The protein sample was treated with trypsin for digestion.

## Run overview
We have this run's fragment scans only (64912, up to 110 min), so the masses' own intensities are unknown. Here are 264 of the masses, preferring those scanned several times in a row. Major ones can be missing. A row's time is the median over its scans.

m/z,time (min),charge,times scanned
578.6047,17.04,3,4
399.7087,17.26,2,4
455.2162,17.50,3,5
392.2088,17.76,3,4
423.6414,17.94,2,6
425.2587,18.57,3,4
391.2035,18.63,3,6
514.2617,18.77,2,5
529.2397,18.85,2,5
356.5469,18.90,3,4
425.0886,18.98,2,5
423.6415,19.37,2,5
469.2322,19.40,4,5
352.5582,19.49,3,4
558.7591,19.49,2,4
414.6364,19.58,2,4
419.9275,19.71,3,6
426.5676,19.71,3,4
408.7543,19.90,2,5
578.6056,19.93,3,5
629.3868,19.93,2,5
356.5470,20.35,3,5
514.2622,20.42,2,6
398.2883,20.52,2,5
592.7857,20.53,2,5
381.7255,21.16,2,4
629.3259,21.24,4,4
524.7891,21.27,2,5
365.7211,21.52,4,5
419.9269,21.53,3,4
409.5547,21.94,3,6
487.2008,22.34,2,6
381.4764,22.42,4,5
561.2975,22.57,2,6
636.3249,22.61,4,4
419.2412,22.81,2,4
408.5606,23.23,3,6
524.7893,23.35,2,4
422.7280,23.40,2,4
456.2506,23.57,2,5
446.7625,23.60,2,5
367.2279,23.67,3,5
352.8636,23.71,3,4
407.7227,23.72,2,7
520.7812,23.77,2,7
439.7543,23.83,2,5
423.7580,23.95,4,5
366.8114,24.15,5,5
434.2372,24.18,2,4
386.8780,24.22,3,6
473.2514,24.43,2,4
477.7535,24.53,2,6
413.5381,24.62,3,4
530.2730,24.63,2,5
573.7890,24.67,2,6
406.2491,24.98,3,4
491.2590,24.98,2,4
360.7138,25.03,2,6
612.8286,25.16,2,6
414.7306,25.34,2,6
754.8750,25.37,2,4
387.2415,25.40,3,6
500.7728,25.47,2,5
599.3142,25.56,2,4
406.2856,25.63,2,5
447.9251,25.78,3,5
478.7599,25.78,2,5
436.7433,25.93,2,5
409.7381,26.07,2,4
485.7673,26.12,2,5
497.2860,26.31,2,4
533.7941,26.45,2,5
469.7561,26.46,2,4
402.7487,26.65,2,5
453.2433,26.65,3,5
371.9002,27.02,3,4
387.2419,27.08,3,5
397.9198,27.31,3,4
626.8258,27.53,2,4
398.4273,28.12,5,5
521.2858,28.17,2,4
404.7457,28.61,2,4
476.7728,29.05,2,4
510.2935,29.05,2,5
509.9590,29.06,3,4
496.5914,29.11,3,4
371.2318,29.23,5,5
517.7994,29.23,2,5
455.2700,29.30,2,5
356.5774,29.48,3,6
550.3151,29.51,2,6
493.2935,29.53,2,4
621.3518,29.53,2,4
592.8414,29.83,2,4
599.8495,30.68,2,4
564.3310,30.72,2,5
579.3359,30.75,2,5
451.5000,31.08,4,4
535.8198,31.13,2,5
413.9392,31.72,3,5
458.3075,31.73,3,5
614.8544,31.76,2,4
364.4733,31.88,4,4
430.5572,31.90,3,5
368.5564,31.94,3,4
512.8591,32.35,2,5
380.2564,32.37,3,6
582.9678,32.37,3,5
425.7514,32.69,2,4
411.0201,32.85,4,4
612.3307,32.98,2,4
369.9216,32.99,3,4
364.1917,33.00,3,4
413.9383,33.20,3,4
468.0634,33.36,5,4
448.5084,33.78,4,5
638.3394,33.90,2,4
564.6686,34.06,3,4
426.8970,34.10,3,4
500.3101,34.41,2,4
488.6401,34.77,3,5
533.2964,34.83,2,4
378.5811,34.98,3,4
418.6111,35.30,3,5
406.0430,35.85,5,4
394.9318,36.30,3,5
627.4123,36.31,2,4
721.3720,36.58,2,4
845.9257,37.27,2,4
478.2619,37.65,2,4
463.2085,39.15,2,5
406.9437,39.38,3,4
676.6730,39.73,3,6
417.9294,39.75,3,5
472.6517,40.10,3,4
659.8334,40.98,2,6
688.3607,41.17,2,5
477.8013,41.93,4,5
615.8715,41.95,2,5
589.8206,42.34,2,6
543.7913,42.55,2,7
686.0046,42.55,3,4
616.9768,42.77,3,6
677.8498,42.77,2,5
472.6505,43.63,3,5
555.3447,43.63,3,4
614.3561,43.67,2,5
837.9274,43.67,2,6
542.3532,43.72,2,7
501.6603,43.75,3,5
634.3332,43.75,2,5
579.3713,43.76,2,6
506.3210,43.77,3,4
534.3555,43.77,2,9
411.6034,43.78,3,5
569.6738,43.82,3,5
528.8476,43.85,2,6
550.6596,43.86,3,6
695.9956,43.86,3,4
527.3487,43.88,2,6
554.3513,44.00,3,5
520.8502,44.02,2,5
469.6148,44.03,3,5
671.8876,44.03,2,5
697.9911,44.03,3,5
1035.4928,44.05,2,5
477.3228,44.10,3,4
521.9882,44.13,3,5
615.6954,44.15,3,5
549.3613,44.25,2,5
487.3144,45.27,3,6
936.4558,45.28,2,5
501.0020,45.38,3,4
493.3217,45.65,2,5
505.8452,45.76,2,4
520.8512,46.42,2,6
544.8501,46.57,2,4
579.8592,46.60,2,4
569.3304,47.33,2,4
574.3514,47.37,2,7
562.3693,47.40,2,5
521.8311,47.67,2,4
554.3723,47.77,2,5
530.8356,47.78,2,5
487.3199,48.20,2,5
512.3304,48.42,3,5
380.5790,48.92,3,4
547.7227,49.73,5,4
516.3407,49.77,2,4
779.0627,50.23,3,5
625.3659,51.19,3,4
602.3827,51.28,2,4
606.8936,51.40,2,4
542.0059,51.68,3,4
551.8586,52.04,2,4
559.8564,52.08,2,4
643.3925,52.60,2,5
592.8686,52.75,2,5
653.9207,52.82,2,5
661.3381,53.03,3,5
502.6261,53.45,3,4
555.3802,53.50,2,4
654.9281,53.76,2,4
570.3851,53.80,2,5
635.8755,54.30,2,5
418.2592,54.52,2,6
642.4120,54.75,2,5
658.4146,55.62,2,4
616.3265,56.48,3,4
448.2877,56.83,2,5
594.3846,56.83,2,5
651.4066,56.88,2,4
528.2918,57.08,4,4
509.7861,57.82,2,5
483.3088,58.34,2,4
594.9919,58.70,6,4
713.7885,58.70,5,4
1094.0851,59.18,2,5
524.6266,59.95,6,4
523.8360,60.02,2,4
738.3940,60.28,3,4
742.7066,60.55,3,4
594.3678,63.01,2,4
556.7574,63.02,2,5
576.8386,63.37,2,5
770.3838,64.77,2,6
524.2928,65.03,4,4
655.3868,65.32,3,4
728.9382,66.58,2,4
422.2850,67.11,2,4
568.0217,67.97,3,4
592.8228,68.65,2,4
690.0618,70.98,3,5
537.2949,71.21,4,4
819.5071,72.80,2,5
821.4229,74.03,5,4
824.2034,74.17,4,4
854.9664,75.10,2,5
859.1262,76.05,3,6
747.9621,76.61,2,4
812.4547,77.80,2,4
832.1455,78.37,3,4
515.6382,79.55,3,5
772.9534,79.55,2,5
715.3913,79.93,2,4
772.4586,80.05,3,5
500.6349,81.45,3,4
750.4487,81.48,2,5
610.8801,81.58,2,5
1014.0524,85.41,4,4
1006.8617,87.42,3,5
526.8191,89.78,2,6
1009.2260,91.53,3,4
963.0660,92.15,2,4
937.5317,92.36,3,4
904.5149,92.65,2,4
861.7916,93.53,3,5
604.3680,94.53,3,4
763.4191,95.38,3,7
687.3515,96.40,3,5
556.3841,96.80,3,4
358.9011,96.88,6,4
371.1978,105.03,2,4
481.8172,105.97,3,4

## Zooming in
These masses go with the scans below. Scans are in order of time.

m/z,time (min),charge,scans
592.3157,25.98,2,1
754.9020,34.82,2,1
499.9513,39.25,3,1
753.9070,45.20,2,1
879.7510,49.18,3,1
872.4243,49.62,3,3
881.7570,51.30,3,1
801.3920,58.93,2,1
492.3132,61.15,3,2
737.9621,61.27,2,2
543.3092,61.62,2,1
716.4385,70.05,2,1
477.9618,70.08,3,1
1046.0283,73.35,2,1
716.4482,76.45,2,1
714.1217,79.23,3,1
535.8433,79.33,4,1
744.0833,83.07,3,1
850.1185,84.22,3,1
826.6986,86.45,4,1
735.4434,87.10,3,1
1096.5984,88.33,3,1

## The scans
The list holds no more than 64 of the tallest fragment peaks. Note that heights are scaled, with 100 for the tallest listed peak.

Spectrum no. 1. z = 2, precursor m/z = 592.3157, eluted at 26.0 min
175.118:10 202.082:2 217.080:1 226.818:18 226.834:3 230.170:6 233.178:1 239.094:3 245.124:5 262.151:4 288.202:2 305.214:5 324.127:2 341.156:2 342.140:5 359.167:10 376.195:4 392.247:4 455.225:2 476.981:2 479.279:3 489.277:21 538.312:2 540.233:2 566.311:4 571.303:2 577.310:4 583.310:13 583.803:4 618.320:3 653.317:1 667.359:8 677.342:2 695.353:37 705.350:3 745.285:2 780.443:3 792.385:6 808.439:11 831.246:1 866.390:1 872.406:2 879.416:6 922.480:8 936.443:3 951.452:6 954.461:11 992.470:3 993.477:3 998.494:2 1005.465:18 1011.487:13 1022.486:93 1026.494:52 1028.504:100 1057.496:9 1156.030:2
Labelled peaks: 175.12 [y1], 262.15 [y2], 376.20 [y3], 489.28 [y4], 618.32 [y5], 705.35 [y6], 792.39 [y7], 392.25 [b1], 479.28 [b2], 566.31 [b3], 695.35 [b4], 808.44 [b5], 922.48 [b6], 245.12 [y2-NH3], 359.17 [y3-NH3], 677.34 [b4-H2O], 538.31 [a3], 667.36 [a4], 780.44 [a5], 583.31 [p-H2O++], 583.80 [p-NH3++], 305.21 [cleaved tag]
Interpretation: [TMTpro]-SSSEINSR
Conf.: high

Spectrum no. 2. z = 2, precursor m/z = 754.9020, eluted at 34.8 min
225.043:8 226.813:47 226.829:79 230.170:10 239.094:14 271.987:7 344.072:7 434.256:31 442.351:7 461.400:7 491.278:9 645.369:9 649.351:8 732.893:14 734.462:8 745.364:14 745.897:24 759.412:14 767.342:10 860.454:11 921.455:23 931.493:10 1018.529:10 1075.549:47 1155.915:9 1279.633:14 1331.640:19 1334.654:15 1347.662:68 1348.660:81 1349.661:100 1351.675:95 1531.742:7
Labelled peaks: 645.37 [y7], 759.41 [y9], 860.45 [y10], 931.49 [y11], 1018.53 [y12], 1075.55 [y13], 434.26 [b1], 491.28 [b2], 649.35 [b4], 921.46 [b8], 745.90 [p-H2O++]
Interpretation: [TMTpro]-EGSATGGGVGTVGR
Conf.: high

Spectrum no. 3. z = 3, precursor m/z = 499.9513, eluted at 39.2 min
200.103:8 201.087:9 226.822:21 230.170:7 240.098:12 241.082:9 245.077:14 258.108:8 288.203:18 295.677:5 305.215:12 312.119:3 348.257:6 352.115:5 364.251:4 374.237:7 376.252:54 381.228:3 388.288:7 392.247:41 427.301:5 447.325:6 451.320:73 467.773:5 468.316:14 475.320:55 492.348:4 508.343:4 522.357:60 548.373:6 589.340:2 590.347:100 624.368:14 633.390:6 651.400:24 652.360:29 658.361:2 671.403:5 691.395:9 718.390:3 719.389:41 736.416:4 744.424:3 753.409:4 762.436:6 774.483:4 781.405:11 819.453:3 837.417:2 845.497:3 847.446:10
Labelled peaks: 451.32 [y1], 522.36 [y2], 651.40 [y3], 376.25 [b1], 475.32 [b2], 590.35 [b3], 719.39 [b4], 847.45 [b5], 633.39 [y3-H2O], 762.44 [y4-NH3], 381.23 [y4-H2O++], 348.26 [a1], 447.33 [a2], 691.40 [a4], 819.45 [a5], 201.09 [internal EA], 240.10 [internal EQ-H2O], 245.08 [internal DE], 258.11 [internal EQ], 305.22 [cleaved tag]
Interpretation: [TMTpro]-AVDEQEAK[TMTpro]
Conf.: high

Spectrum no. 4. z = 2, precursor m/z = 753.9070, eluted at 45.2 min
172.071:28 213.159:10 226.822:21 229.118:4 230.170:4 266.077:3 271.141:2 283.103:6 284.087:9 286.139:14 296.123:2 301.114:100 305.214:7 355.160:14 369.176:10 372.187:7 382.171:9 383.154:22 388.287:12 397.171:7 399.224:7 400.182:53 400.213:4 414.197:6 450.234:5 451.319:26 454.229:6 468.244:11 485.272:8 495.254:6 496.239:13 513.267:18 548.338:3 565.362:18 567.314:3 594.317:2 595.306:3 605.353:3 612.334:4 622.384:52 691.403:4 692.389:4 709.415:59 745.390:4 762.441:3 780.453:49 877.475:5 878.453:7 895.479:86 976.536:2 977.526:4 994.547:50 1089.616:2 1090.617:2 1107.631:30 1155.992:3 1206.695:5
Labelled peaks: 451.32 [y1], 565.36 [y2], 622.38 [y3], 709.42 [y4], 780.45 [y5], 895.48 [y6], 994.55 [y7], 1107.63 [y8], 1206.70 [y9], 172.07 [b2], 301.11 [b3], 400.18 [b4], 513.27 [b5], 612.33 [b6], 548.34 [y2-NH3], 605.35 [y3-NH3], 691.40 [y4-H2O], 692.39 [y4-NH3], 762.44 [y5-H2O], 877.48 [y6-H2O], 878.45 [y6-NH3], 976.54 [y7-H2O], 977.53 [y7-NH3], 1089.62 [y8-H2O], 283.10 [b3-H2O], 284.09 [b3-NH3], 382.17 [b4-H2O], 383.15 [b4-NH3], 495.25 [b5-H2O], 496.24 [b5-NH3], 594.32 [b6-H2O], 595.31 [b6-NH3], 372.19 [a4], 485.27 [a5], 745.39 [p-NH3++], 213.16 [internal VL], 229.12 [internal EV], 286.14 [internal GEV], 399.22 [internal GEVL], 305.21 [cleaved tag], 1090.62 [y8-H2O 13C]
Interpretation: NGEVLVDASGNK[TMTpro]
Conf.: high

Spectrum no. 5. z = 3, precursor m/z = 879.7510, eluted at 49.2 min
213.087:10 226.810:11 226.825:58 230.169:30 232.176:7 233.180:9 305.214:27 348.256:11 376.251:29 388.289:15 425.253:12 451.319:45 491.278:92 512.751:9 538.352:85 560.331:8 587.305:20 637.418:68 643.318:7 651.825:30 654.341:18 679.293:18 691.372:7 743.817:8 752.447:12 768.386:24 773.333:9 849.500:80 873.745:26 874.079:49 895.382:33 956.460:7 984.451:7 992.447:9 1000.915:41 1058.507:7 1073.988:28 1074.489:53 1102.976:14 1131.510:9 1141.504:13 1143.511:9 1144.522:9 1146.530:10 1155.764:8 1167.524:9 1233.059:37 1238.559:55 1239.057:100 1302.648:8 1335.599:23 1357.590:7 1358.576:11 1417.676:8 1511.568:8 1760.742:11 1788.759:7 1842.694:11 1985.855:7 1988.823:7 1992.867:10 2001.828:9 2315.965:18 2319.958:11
Labelled peaks: 451.32 [y1], 538.35 [y2], 637.42 [y3], 752.45 [y4], 849.50 [y5], 425.25 [y5++], 1302.65 [y9], 651.83 [y9++], 1417.68 [y10], 992.45 [y15++], 1073.99 [y16++], 1131.51 [y17++], 376.25 [b1], 491.28 [b2], 654.34 [b3], 768.39 [b4], 956.46 [b6], 1335.60 [b9], 1788.76 [b13], 643.32 [y9-NH3++], 348.26 [a1], 1760.74 [a13], 873.75 [p-H2O+++], 874.08 [p-NH3+++], 213.09 [internal PD], 305.21 [cleaved tag], 1074.49 [y16++ 13C]
Interpretation: [TMTpro]-ADYNSTTYDESSQPDVSK[TMTpro] + a sodium ion in place of a proton (+21.982 Da) (site open)
Conf.: fairly high

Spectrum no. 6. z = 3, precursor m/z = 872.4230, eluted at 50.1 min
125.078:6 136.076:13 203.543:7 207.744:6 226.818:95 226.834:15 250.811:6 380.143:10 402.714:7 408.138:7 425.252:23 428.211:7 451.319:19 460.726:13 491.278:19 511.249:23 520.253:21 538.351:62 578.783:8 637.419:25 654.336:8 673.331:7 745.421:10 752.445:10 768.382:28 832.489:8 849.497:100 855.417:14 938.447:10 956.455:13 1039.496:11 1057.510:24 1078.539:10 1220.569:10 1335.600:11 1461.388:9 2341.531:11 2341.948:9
Compared with scan 5, the neutral mass is about 21.98 Da lighter. Shared peaks include that scan's b6, b9, y1, y2, y3, y4, y5 and y5++.
Labelled peaks: 451.32 [y1], 538.35 [y2], 637.42 [y3], 752.45 [y4], 849.50 [y5], 425.25 [y5++], 491.28 [b2], 654.34 [b3], 768.38 [b4], 855.42 [b5], 956.46 [b6], 1057.51 [b7], 1220.57 [b8], 1335.60 [b9], 938.45 [b6-H2O], 1039.50 [b7-H2O], 380.14 [internal TYD], 408.14 [internal YDE], 136.08 [immonium Y]
Interpretation: [TMTpro]-ADYNSTTYDESSQPDVSK[TMTpro]
Conf.: high

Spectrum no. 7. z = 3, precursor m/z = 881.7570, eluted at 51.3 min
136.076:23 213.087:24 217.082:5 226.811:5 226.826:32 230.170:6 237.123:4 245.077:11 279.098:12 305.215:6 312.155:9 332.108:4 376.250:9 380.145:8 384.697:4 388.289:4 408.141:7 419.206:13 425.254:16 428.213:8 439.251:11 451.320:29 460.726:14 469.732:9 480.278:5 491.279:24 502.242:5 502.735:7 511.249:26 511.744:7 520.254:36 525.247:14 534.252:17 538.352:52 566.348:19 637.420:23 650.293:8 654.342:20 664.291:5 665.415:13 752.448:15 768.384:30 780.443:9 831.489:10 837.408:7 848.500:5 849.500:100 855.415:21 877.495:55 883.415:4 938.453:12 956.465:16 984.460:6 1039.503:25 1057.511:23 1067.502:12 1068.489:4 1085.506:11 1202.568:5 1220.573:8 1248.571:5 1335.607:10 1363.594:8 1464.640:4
Labelled peaks: 451.32 [y1], 538.35 [y2], 637.42 [y3], 752.45 [y4], 849.50 [y5], 425.25 [y5++], 376.25 [b1], 491.28 [b2], 654.34 [b3], 768.38 [b4], 855.42 [b5], 956.47 [b6], 1057.51 [b7], 1220.57 [b8], 1335.61 [b9], 1464.64 [b10], 831.49 [y5-H2O], 480.28 [y6-H2O++], 1068.49 [y16-NH3++], 837.41 [b5-H2O], 1039.50 [b7-H2O], 1202.57 [b8-H2O], 213.09 [internal PD], 217.08 [internal ES], 245.08 [internal DE], 279.10 [internal DY], 312.16 [internal PDV], 332.11 [internal DES], 380.15 [internal TYD], 408.14 [internal YDE], 136.08 [immonium Y], 305.22 [cleaved tag]
Interpretation: [TMTpro]-ADYNSTTYDESS[Formyl]QPDVSK[TMTpro]
Conf.: low
Next best: [TMTpro]-ADYNSTTYDES[Formyl]SQPDVSK[TMTpro] (low)

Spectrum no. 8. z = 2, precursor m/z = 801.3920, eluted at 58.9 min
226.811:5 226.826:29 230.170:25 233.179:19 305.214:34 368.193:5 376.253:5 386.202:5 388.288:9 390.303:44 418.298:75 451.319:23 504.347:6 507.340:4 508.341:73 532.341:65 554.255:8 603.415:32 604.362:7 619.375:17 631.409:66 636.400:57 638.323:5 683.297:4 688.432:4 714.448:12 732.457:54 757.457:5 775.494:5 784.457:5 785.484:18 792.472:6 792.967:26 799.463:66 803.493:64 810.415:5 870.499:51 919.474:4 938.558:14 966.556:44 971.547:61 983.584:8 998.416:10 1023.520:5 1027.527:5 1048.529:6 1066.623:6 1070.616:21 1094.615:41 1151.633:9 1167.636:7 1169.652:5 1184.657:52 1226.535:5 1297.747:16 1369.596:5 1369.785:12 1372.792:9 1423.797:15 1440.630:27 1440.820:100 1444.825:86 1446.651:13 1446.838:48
Labelled peaks: 554.26 [y4], 683.30 [y5], 998.42 [y7], 1226.54 [y9], 376.25 [b1], 604.36 [b3], 919.47 [b5], 1048.53 [b6], 305.21 [cleaved tag]
Interpretation: [TMTpro]-AVEWEEYSER
Conf.: fairly high
Probable co-eluting peptide: [TMTpro]-INVTAYQGK[TMTpro], charge 2, m/z 801.47; its peaks: 451.32 [y1], 508.34 [y2], 532.34 [b2], 631.41 [b3], 636.40 [y3], 732.46 [b4], 799.46 [y4], 803.49 [b5], 870.50 [y5], 966.56 [b6], 971.55 [y6], 1070.62 [y7], 1094.62 [b7], 1151.63 [b8], 1184.66 [y8]

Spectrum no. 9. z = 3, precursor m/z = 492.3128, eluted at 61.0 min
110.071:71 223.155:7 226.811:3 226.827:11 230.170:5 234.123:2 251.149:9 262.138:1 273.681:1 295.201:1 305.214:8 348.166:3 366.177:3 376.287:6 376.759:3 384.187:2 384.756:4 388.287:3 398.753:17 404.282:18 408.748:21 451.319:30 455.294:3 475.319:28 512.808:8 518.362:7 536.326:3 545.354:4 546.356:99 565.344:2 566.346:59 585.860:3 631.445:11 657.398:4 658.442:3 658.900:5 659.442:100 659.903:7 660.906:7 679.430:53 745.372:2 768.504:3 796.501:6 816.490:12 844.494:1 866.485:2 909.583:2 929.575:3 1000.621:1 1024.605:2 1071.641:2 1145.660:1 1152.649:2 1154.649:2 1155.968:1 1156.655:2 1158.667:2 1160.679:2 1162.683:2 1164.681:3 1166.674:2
Labelled peaks: 451.32 [y1], 566.35 [y2], 679.43 [y3], 816.49 [y4], 408.75 [y4++], 929.58 [y5], 1071.64 [y7], 536.33 [y7++], 404.28 [b1], 475.32 [b2], 546.36 [b3], 659.44 [b4], 796.50 [b5], 398.75 [b5++], 909.58 [b6], 455.29 [b6++], 1024.61 [b7], 512.81 [b7++], 376.29 [a1], 518.36 [a3], 631.45 [a4], 768.50 [a5], 223.16 [internal LH-CO], 251.15 [internal LH], 366.18 [internal HLD], 110.07 [immonium H], 305.21 [cleaved tag]
Interpretation: [TMTpro]-VAALHLDK[TMTpro]
Conf.: high

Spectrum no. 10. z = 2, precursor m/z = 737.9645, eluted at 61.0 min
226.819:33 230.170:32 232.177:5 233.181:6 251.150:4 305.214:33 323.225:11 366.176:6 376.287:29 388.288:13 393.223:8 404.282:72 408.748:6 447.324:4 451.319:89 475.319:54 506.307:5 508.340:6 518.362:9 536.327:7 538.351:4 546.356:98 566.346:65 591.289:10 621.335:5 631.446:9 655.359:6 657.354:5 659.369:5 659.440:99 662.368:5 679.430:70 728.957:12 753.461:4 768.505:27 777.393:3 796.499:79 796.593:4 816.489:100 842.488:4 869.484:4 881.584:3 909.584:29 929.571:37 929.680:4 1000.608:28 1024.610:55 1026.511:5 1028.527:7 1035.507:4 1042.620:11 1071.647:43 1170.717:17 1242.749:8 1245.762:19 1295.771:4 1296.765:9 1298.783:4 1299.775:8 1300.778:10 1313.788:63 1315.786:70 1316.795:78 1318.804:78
The same neutral mass as scan 9, in a different charge state and at about the same time. Recurring here: scan 9's y1, y2, y3, y4, y4++, y5, y7 and y7++.
Labelled peaks: 451.32 [y1], 566.35 [y2], 679.43 [y3], 816.49 [y4], 408.75 [y4++], 929.57 [y5], 1000.61 [y6], 1071.65 [y7], 536.33 [y7++], 404.28 [b1], 475.32 [b2], 546.36 [b3], 659.44 [b4], 796.50 [b5], 909.58 [b6], 1024.61 [b7], 376.29 [a1], 447.32 [a2], 518.36 [a3], 631.45 [a4], 768.51 [a5], 881.58 [a6], 728.96 [p-H2O++], 251.15 [internal LH], 366.18 [internal HLD], 393.22 [internal AALH], 305.21 [cleaved tag]
Interpretation: [TMTpro]-VAALHLDK[TMTpro]
Conf.: high

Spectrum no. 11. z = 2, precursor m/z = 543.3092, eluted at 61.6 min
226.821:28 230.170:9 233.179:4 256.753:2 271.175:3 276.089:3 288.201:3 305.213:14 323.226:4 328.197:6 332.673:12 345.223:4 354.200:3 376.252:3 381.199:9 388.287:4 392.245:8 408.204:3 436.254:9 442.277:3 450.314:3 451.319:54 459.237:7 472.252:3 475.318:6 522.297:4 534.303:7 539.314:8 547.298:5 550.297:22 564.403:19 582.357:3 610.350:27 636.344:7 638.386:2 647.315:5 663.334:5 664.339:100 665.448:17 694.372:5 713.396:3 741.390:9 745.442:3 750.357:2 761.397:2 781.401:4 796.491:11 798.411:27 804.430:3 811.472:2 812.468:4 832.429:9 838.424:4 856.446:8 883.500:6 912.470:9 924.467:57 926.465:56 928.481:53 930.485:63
Labelled peaks: 288.20 [y2], 345.22 [y3], 547.30 [y5], 694.37 [y6], 392.25 [b1], 539.31 [b2], 610.35 [b3], 741.39 [b4], 798.41 [b5], 271.18 [y2-NH3], 328.20 [y3-NH3], 459.24 [y4-NH3], 582.36 [a3], 713.40 [a4], 534.30 [p-H2O++], 305.21 [cleaved tag]
Interpretation: [TMTpro]-SFAMGLR
Conf.: high

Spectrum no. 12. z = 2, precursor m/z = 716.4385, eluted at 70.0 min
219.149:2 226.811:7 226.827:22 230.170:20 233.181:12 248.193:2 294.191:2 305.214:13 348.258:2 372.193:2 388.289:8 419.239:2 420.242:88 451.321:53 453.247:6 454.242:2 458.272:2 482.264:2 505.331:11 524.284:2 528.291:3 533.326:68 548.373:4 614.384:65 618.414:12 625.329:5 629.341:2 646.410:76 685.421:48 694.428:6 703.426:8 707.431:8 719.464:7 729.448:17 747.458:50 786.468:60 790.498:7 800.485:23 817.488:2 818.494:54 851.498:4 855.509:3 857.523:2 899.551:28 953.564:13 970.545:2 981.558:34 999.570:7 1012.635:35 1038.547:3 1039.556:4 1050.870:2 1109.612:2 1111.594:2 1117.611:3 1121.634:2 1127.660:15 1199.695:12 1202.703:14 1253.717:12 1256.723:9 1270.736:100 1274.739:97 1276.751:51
Labelled peaks: 451.32 [y1], 614.38 [y2], 685.42 [y3], 786.47 [y4], 899.55 [y5], 1012.64 [y6], 420.24 [b1], 533.33 [b2], 646.41 [b3], 747.46 [b4], 818.49 [b5], 981.56 [b6], 729.45 [b4-H2O], 800.49 [b5-H2O], 505.33 [a2], 618.41 [a3], 719.46 [a4], 790.50 [a5], 953.56 [a6], 707.43 [p-H2O++], 305.21 [cleaved tag]
Interpretation: [TMTpro]-DLLTAYK[TMTpro]
Conf.: high

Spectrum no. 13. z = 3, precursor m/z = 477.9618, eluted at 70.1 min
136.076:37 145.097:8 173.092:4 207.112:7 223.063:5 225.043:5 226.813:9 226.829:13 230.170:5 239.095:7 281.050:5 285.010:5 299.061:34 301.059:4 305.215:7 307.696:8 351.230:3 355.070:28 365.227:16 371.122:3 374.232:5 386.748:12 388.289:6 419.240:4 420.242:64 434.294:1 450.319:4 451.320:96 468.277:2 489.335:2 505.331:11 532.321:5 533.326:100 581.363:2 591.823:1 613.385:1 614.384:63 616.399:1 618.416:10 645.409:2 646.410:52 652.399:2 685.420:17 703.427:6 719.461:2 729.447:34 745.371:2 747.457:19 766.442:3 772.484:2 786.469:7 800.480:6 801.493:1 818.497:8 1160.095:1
The same neutral mass as scan 12, in a different charge state and at about the same time. Shared peaks include scan 12's b2, b3, b4, b5, y1, y2, y3 and y4.
Labelled peaks: 451.32 [y1], 614.38 [y2], 307.70 [y2++], 685.42 [y3], 786.47 [y4], 420.24 [b1], 533.33 [b2], 646.41 [b3], 747.46 [b4], 818.50 [b5], 434.29 [y1-NH3], 729.45 [b4-H2O], 800.48 [b5-H2O], 505.33 [a2], 618.42 [a3], 719.46 [a4], 145.10 [internal TA-CO], 173.09 [internal TA], 136.08 [immonium Y], 305.22 [cleaved tag]
Interpretation: [TMTpro]-DLLTAYK[TMTpro]
Conf.: high

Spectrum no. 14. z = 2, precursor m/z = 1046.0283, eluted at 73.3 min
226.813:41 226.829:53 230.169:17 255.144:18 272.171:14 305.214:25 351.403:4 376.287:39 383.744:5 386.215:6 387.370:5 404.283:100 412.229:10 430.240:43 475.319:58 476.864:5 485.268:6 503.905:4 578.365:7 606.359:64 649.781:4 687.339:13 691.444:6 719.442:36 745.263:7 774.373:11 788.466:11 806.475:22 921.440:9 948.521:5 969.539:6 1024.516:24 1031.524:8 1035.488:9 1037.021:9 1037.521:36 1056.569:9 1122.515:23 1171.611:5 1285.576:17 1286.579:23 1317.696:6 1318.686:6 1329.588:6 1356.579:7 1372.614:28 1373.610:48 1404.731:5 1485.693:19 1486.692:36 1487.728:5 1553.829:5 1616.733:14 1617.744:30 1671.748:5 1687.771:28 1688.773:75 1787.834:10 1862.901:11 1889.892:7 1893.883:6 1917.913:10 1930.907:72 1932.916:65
Labelled peaks: 272.17 [y2], 430.24 [y4], 687.34 [y7], 774.37 [y8], 921.44 [y9], 1035.49 [y10], 1122.52 [y11], 1285.58 [y12], 1372.61 [y13], 1485.69 [y14], 1616.73 [y15], 1687.77 [y16], 404.28 [b1], 475.32 [b2], 606.36 [b3], 719.44 [b4], 806.48 [b5], 969.54 [b6], 1056.57 [b7], 255.14 [y2-NH3], 412.23 [y4-H2O], 788.47 [b5-H2O], 376.29 [a1], 578.37 [a3], 691.44 [a4], 1037.02 [p-H2O++], 1037.52 [p-NH3++], 305.21 [cleaved tag], 1286.58 [y12 13C]
Interpretation: [TMTpro]-VAMLSYSNFSGAEGTPR
Conf.: high

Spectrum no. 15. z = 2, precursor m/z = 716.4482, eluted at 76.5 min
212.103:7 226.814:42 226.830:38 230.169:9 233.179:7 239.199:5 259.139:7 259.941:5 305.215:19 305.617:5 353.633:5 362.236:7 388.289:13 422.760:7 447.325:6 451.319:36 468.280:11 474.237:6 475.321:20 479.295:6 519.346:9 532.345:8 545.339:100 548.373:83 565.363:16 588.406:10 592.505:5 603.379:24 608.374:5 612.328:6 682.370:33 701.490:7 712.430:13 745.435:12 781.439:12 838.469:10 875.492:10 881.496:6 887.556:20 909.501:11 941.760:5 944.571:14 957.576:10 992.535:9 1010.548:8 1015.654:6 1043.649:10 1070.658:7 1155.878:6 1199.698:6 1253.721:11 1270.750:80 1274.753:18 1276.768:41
Labelled peaks: 545.34 [y5], 957.58 [y9], 479.30 [y9++], 1070.66 [y10], 362.24 [b1], 475.32 [b2], 588.41 [b3], 701.49 [b4], 887.56 [b6], 944.57 [b7], 1043.65 [b8], 259.14 [y2-NH3], 447.33 [a2], 1015.65 [a8], 305.22 [cleaved tag]
Interpretation: [TMTpro]-GILLADGVITR
Conf.: high

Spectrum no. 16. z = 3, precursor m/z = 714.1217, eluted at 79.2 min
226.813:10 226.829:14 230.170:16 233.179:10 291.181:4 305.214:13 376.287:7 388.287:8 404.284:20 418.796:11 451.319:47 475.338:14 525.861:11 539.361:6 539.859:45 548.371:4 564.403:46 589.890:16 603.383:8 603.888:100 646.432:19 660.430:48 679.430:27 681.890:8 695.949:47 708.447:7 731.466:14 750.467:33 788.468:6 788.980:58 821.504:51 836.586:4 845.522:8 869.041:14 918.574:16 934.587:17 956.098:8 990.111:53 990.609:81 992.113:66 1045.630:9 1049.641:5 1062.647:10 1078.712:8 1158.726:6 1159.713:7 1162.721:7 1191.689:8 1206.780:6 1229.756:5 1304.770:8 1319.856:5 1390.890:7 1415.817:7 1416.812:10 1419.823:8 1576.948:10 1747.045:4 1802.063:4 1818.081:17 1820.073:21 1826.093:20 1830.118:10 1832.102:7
Labelled peaks: 451.32 [y1], 564.40 [y2], 679.43 [y3], 750.47 [y4], 821.50 [y5], 934.59 [y6], 1062.65 [y7], 1191.69 [y8], 1304.77 [y9], 869.04 [y10++], 404.28 [b1], 836.59 [b2], 418.80 [b2++], 475.34 [b3++], 1078.71 [b4], 539.86 [b4++], 1206.78 [b5], 603.89 [b5++], 1319.86 [b6], 660.43 [b6++], 1390.89 [b7], 695.95 [b7++], 731.47 [b8++], 1576.95 [b9], 788.98 [b9++], 845.52 [b10++], 376.29 [a1], 708.45 [p-NH3+++], 305.21 [cleaved tag]
Interpretation: [TMTpro]-VK[TMTpro]LEQIAADIK[TMTpro]
Conf.: high

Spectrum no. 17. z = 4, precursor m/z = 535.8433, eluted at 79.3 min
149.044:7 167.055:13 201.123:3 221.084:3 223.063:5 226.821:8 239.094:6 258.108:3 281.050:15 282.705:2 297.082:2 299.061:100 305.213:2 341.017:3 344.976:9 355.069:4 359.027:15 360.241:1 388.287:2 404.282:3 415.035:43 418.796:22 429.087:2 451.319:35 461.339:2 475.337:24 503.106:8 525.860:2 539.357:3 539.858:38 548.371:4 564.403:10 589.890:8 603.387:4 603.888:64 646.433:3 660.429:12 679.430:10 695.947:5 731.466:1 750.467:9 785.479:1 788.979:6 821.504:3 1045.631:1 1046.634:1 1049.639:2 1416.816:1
Same neutral mass as scan 16, at another charge and at about the same time. The peaks in common include scan 16's b7++, b8++, b9++, y1, y2, y3, y4 and y5.
Labelled peaks: 451.32 [y1], 564.40 [y2], 282.71 [y2++], 679.43 [y3], 750.47 [y4], 821.50 [y5], 404.28 [b1], 418.80 [b2++], 475.34 [b3++], 539.86 [b4++], 603.89 [b5++], 660.43 [b6++], 695.95 [b7++], 731.47 [b8++], 788.98 [b9++], 258.11 [internal EQ], 305.21 [cleaved tag]
Interpretation: [TMTpro]-VK[TMTpro]LEQIAADIK[TMTpro]
Conf.: high

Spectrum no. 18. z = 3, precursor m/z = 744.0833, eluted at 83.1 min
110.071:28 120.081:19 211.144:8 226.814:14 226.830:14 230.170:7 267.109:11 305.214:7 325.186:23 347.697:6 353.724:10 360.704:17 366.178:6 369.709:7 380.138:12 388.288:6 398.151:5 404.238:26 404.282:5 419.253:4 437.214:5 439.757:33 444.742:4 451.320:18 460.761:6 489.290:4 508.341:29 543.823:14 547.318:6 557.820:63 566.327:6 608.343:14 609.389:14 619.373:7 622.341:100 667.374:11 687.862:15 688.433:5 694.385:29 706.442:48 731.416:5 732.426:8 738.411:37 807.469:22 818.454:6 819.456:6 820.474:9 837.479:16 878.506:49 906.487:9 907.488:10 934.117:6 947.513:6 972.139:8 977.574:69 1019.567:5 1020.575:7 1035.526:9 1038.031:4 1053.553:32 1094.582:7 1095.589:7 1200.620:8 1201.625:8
Labelled peaks: 451.32 [y1], 508.34 [y2], 609.39 [y3], 706.44 [y4], 353.72 [y4++], 419.25 [b1], 566.33 [b2], 667.37 [b3], 738.41 [b4], 837.48 [b5], 1053.55 [b7], 1200.62 [b8], 688.43 [y4-H2O], 325.19 [internal PLN], 120.08 [immonium F], 305.21 [cleaved tag], 1201.63 [b8 13C]
Interpretation: [TMTpro]-NFTAVTDFPLNPTGK[TMTpro]
Conf.: high

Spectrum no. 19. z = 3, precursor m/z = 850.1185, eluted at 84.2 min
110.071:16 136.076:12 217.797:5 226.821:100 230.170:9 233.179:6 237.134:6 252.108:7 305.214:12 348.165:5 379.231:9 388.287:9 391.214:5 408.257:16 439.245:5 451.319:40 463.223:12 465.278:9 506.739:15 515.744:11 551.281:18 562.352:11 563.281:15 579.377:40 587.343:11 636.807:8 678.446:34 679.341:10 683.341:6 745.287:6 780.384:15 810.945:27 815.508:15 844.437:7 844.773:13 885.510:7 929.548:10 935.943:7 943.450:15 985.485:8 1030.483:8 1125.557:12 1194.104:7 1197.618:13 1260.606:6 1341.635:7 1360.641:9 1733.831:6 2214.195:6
Labelled peaks: 451.32 [y1], 579.38 [y2], 678.45 [y3], 815.51 [y4], 408.26 [y4++], 929.55 [y5], 465.28 [y5++], 551.28 [b2], 679.34 [b3], 780.38 [b4], 943.45 [b5], 1030.48 [b6], 1733.83 [b12], 935.94 [b13++], 985.49 [b14++], 562.35 [y2-NH3], 1125.56 [b7-H2O], 1341.64 [b9-H2O], 844.44 [p-NH3+++], 237.13 [internal HV], 252.11 [internal NH], 110.07 [immonium H], 136.08 [immonium Y], 305.21 [cleaved tag], 844.77 [p-NH3+++ 13C]
Interpretation: [TMTpro]-MDQTYSLESFLNHVQK[TMTpro]
Conf.: high

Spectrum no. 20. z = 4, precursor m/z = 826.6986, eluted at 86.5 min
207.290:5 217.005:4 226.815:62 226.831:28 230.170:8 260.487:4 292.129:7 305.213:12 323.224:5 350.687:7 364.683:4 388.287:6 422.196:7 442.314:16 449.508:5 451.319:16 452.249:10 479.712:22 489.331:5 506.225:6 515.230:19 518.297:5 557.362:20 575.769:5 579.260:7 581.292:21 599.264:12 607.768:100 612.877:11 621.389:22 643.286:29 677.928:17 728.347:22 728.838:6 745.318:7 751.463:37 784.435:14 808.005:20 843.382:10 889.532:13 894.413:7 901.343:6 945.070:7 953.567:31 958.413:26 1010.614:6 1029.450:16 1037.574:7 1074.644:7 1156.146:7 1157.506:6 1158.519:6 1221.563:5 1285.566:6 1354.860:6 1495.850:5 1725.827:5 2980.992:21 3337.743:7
Labelled peaks: 451.32 [y1], 442.31 [y2++], 557.36 [y4++], 621.39 [y5++], 1354.86 [y6], 677.93 [y6++], 751.46 [y7++], 808.01 [y8++], 889.53 [y9++], 953.57 [y11++], 452.25 [b1], 581.29 [b2], 843.38 [b4], 958.41 [b5], 1029.45 [b6], 1157.51 [b7], 1285.57 [b9], 612.88 [y5-NH3++], 894.41 [b5-CH4SO], 1221.56 [b9-CH4SO], 292.13 [internal GAY], 305.21 [cleaved tag], 1158.52 [b7 13C]
Interpretation: [TMTpro]-M[Oxidation]EFDDAQGALGAYLFLQTEK[TMTpro]K[TMTpro]
Conf.: high

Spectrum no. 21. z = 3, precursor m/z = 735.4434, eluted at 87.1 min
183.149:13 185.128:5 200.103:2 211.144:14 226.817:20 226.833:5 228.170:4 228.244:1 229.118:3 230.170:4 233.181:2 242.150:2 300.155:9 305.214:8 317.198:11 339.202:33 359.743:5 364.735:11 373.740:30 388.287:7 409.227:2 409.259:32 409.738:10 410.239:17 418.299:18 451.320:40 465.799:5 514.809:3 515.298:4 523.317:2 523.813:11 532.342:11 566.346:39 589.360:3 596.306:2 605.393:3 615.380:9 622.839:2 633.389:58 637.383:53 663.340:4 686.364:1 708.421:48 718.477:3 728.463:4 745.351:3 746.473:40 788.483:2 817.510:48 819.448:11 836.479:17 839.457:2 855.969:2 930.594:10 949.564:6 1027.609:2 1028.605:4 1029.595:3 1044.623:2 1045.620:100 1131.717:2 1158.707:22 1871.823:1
Labelled peaks: 451.32 [y1], 566.35 [y2], 637.38 [y3], 708.42 [y4], 836.48 [y5], 949.56 [y6], 523.81 [y7++], 418.30 [b1], 532.34 [b2], 633.39 [b3], 746.47 [b4], 817.51 [b5], 930.59 [b6], 1045.62 [b7], 1158.71 [b8], 819.45 [y5-NH3], 409.74 [y5-H2O++], 1029.60 [y7-NH3], 514.81 [y7-H2O++], 515.30 [y7-NH3++], 615.38 [b3-H2O], 728.46 [b4-H2O], 1027.61 [b7-H2O], 605.39 [a3], 718.48 [a4], 183.15 [internal IP-CO], 185.13 [internal LA], 200.10 [internal QA], 211.14 [internal IP], 229.12 [internal LD], 242.15 [internal LQ], 300.16 [internal ALD], 339.20 [internal PLQ], 410.24 [internal PLQA], 596.31 [internal PLQAAD], 305.21 [cleaved tag]
Interpretation: [TMTpro]-INTLALDIPLQAADK[TMTpro]
Conf.: high

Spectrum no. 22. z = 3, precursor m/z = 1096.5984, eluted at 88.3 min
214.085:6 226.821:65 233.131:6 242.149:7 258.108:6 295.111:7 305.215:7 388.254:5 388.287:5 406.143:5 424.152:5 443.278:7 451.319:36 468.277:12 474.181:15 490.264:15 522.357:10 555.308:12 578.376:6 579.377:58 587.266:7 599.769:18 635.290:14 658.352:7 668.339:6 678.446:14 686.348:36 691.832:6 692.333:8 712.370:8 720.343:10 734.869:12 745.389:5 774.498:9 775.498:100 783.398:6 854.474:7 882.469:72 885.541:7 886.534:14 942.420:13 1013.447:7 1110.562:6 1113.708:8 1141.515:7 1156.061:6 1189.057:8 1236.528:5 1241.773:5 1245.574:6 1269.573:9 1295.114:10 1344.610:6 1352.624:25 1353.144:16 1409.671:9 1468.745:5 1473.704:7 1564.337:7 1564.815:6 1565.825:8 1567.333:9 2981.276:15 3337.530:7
Relative to scan 20, the neutral mass is about 15.99 Da lighter. Recurring here: that scan's y1. Moved by the same mass: scan 20's b5 to 942.42, b6 to 1013.45, b7 to 1141.52, b9 to 1269.57.
Labelled peaks: 451.32 [y1], 1113.71 [y4], 1241.77 [y5], 712.37 [b3], 942.42 [b5], 1013.45 [b6], 1141.52 [b7], 1269.57 [b9], 305.22 [cleaved tag]
Interpretation: [TMTpro]-MEFDDAQGALGAYLFLQTEK[TMTpro]K[TMTpro]
Conf.: fairly high
Probable co-eluting peptide: [TMTpro]-YSMPVPMMNIINGGEHADNNVDIQEFM[Oxidation]IQPVGAK[TMTpro], charge 4, m/z 1096.80; its peaks: 522.36 [y2], 555.31 [b2], 579.38 [y3], 678.45 [y4], 686.35 [b3], 775.50 [y5], 783.40 [b4], 882.47 [b5], 1110.56 [b7]

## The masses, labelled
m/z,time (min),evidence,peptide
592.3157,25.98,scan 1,[TMTpro]-SSSEINSR
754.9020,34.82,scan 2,[TMTpro]-EGSATGGGVGTVGR
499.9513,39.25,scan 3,[TMTpro]-AVDEQEAK[TMTpro]
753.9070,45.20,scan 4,NGEVLVDASGNK[TMTpro]
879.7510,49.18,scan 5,[TMTpro]-ADYNSTTYDESSQPDVSK[TMTpro] with a sodium ion in place of a proton (+21.982 Da) (unlocalised)
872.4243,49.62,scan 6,[TMTpro]-ADYNSTTYDESSQPDVSK[TMTpro]
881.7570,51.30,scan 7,[TMTpro]-ADYNSTTYDESS[Formyl]QPDVSK[TMTpro] (site uncertain)
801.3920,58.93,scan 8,[TMTpro]-AVEWEEYSER
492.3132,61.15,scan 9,[TMTpro]-VAALHLDK[TMTpro]
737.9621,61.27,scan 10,[TMTpro]-VAALHLDK[TMTpro]
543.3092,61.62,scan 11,[TMTpro]-SFAMGLR
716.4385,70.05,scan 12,[TMTpro]-DLLTAYK[TMTpro]
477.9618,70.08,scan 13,[TMTpro]-DLLTAYK[TMTpro]
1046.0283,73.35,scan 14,[TMTpro]-VAMLSYSNFSGAEGTPR
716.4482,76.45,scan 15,[TMTpro]-GILLADGVITR
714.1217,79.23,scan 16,[TMTpro]-VK[TMTpro]LEQIAADIK[TMTpro]
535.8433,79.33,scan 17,[TMTpro]-VK[TMTpro]LEQIAADIK[TMTpro]
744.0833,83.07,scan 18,[TMTpro]-NFTAVTDFPLNPTGK[TMTpro]
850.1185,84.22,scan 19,[TMTpro]-MDQTYSLESFLNHVQK[TMTpro]
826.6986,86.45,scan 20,[TMTpro]-M[Oxidation]EFDDAQGALGAYLFLQTEK[TMTpro]K[TMTpro]
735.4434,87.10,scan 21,[TMTpro]-INTLALDIPLQAADK[TMTpro]
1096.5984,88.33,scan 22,[TMTpro]-MEFDDAQGALGAYLFLQTEK[TMTpro]K[TMTpro]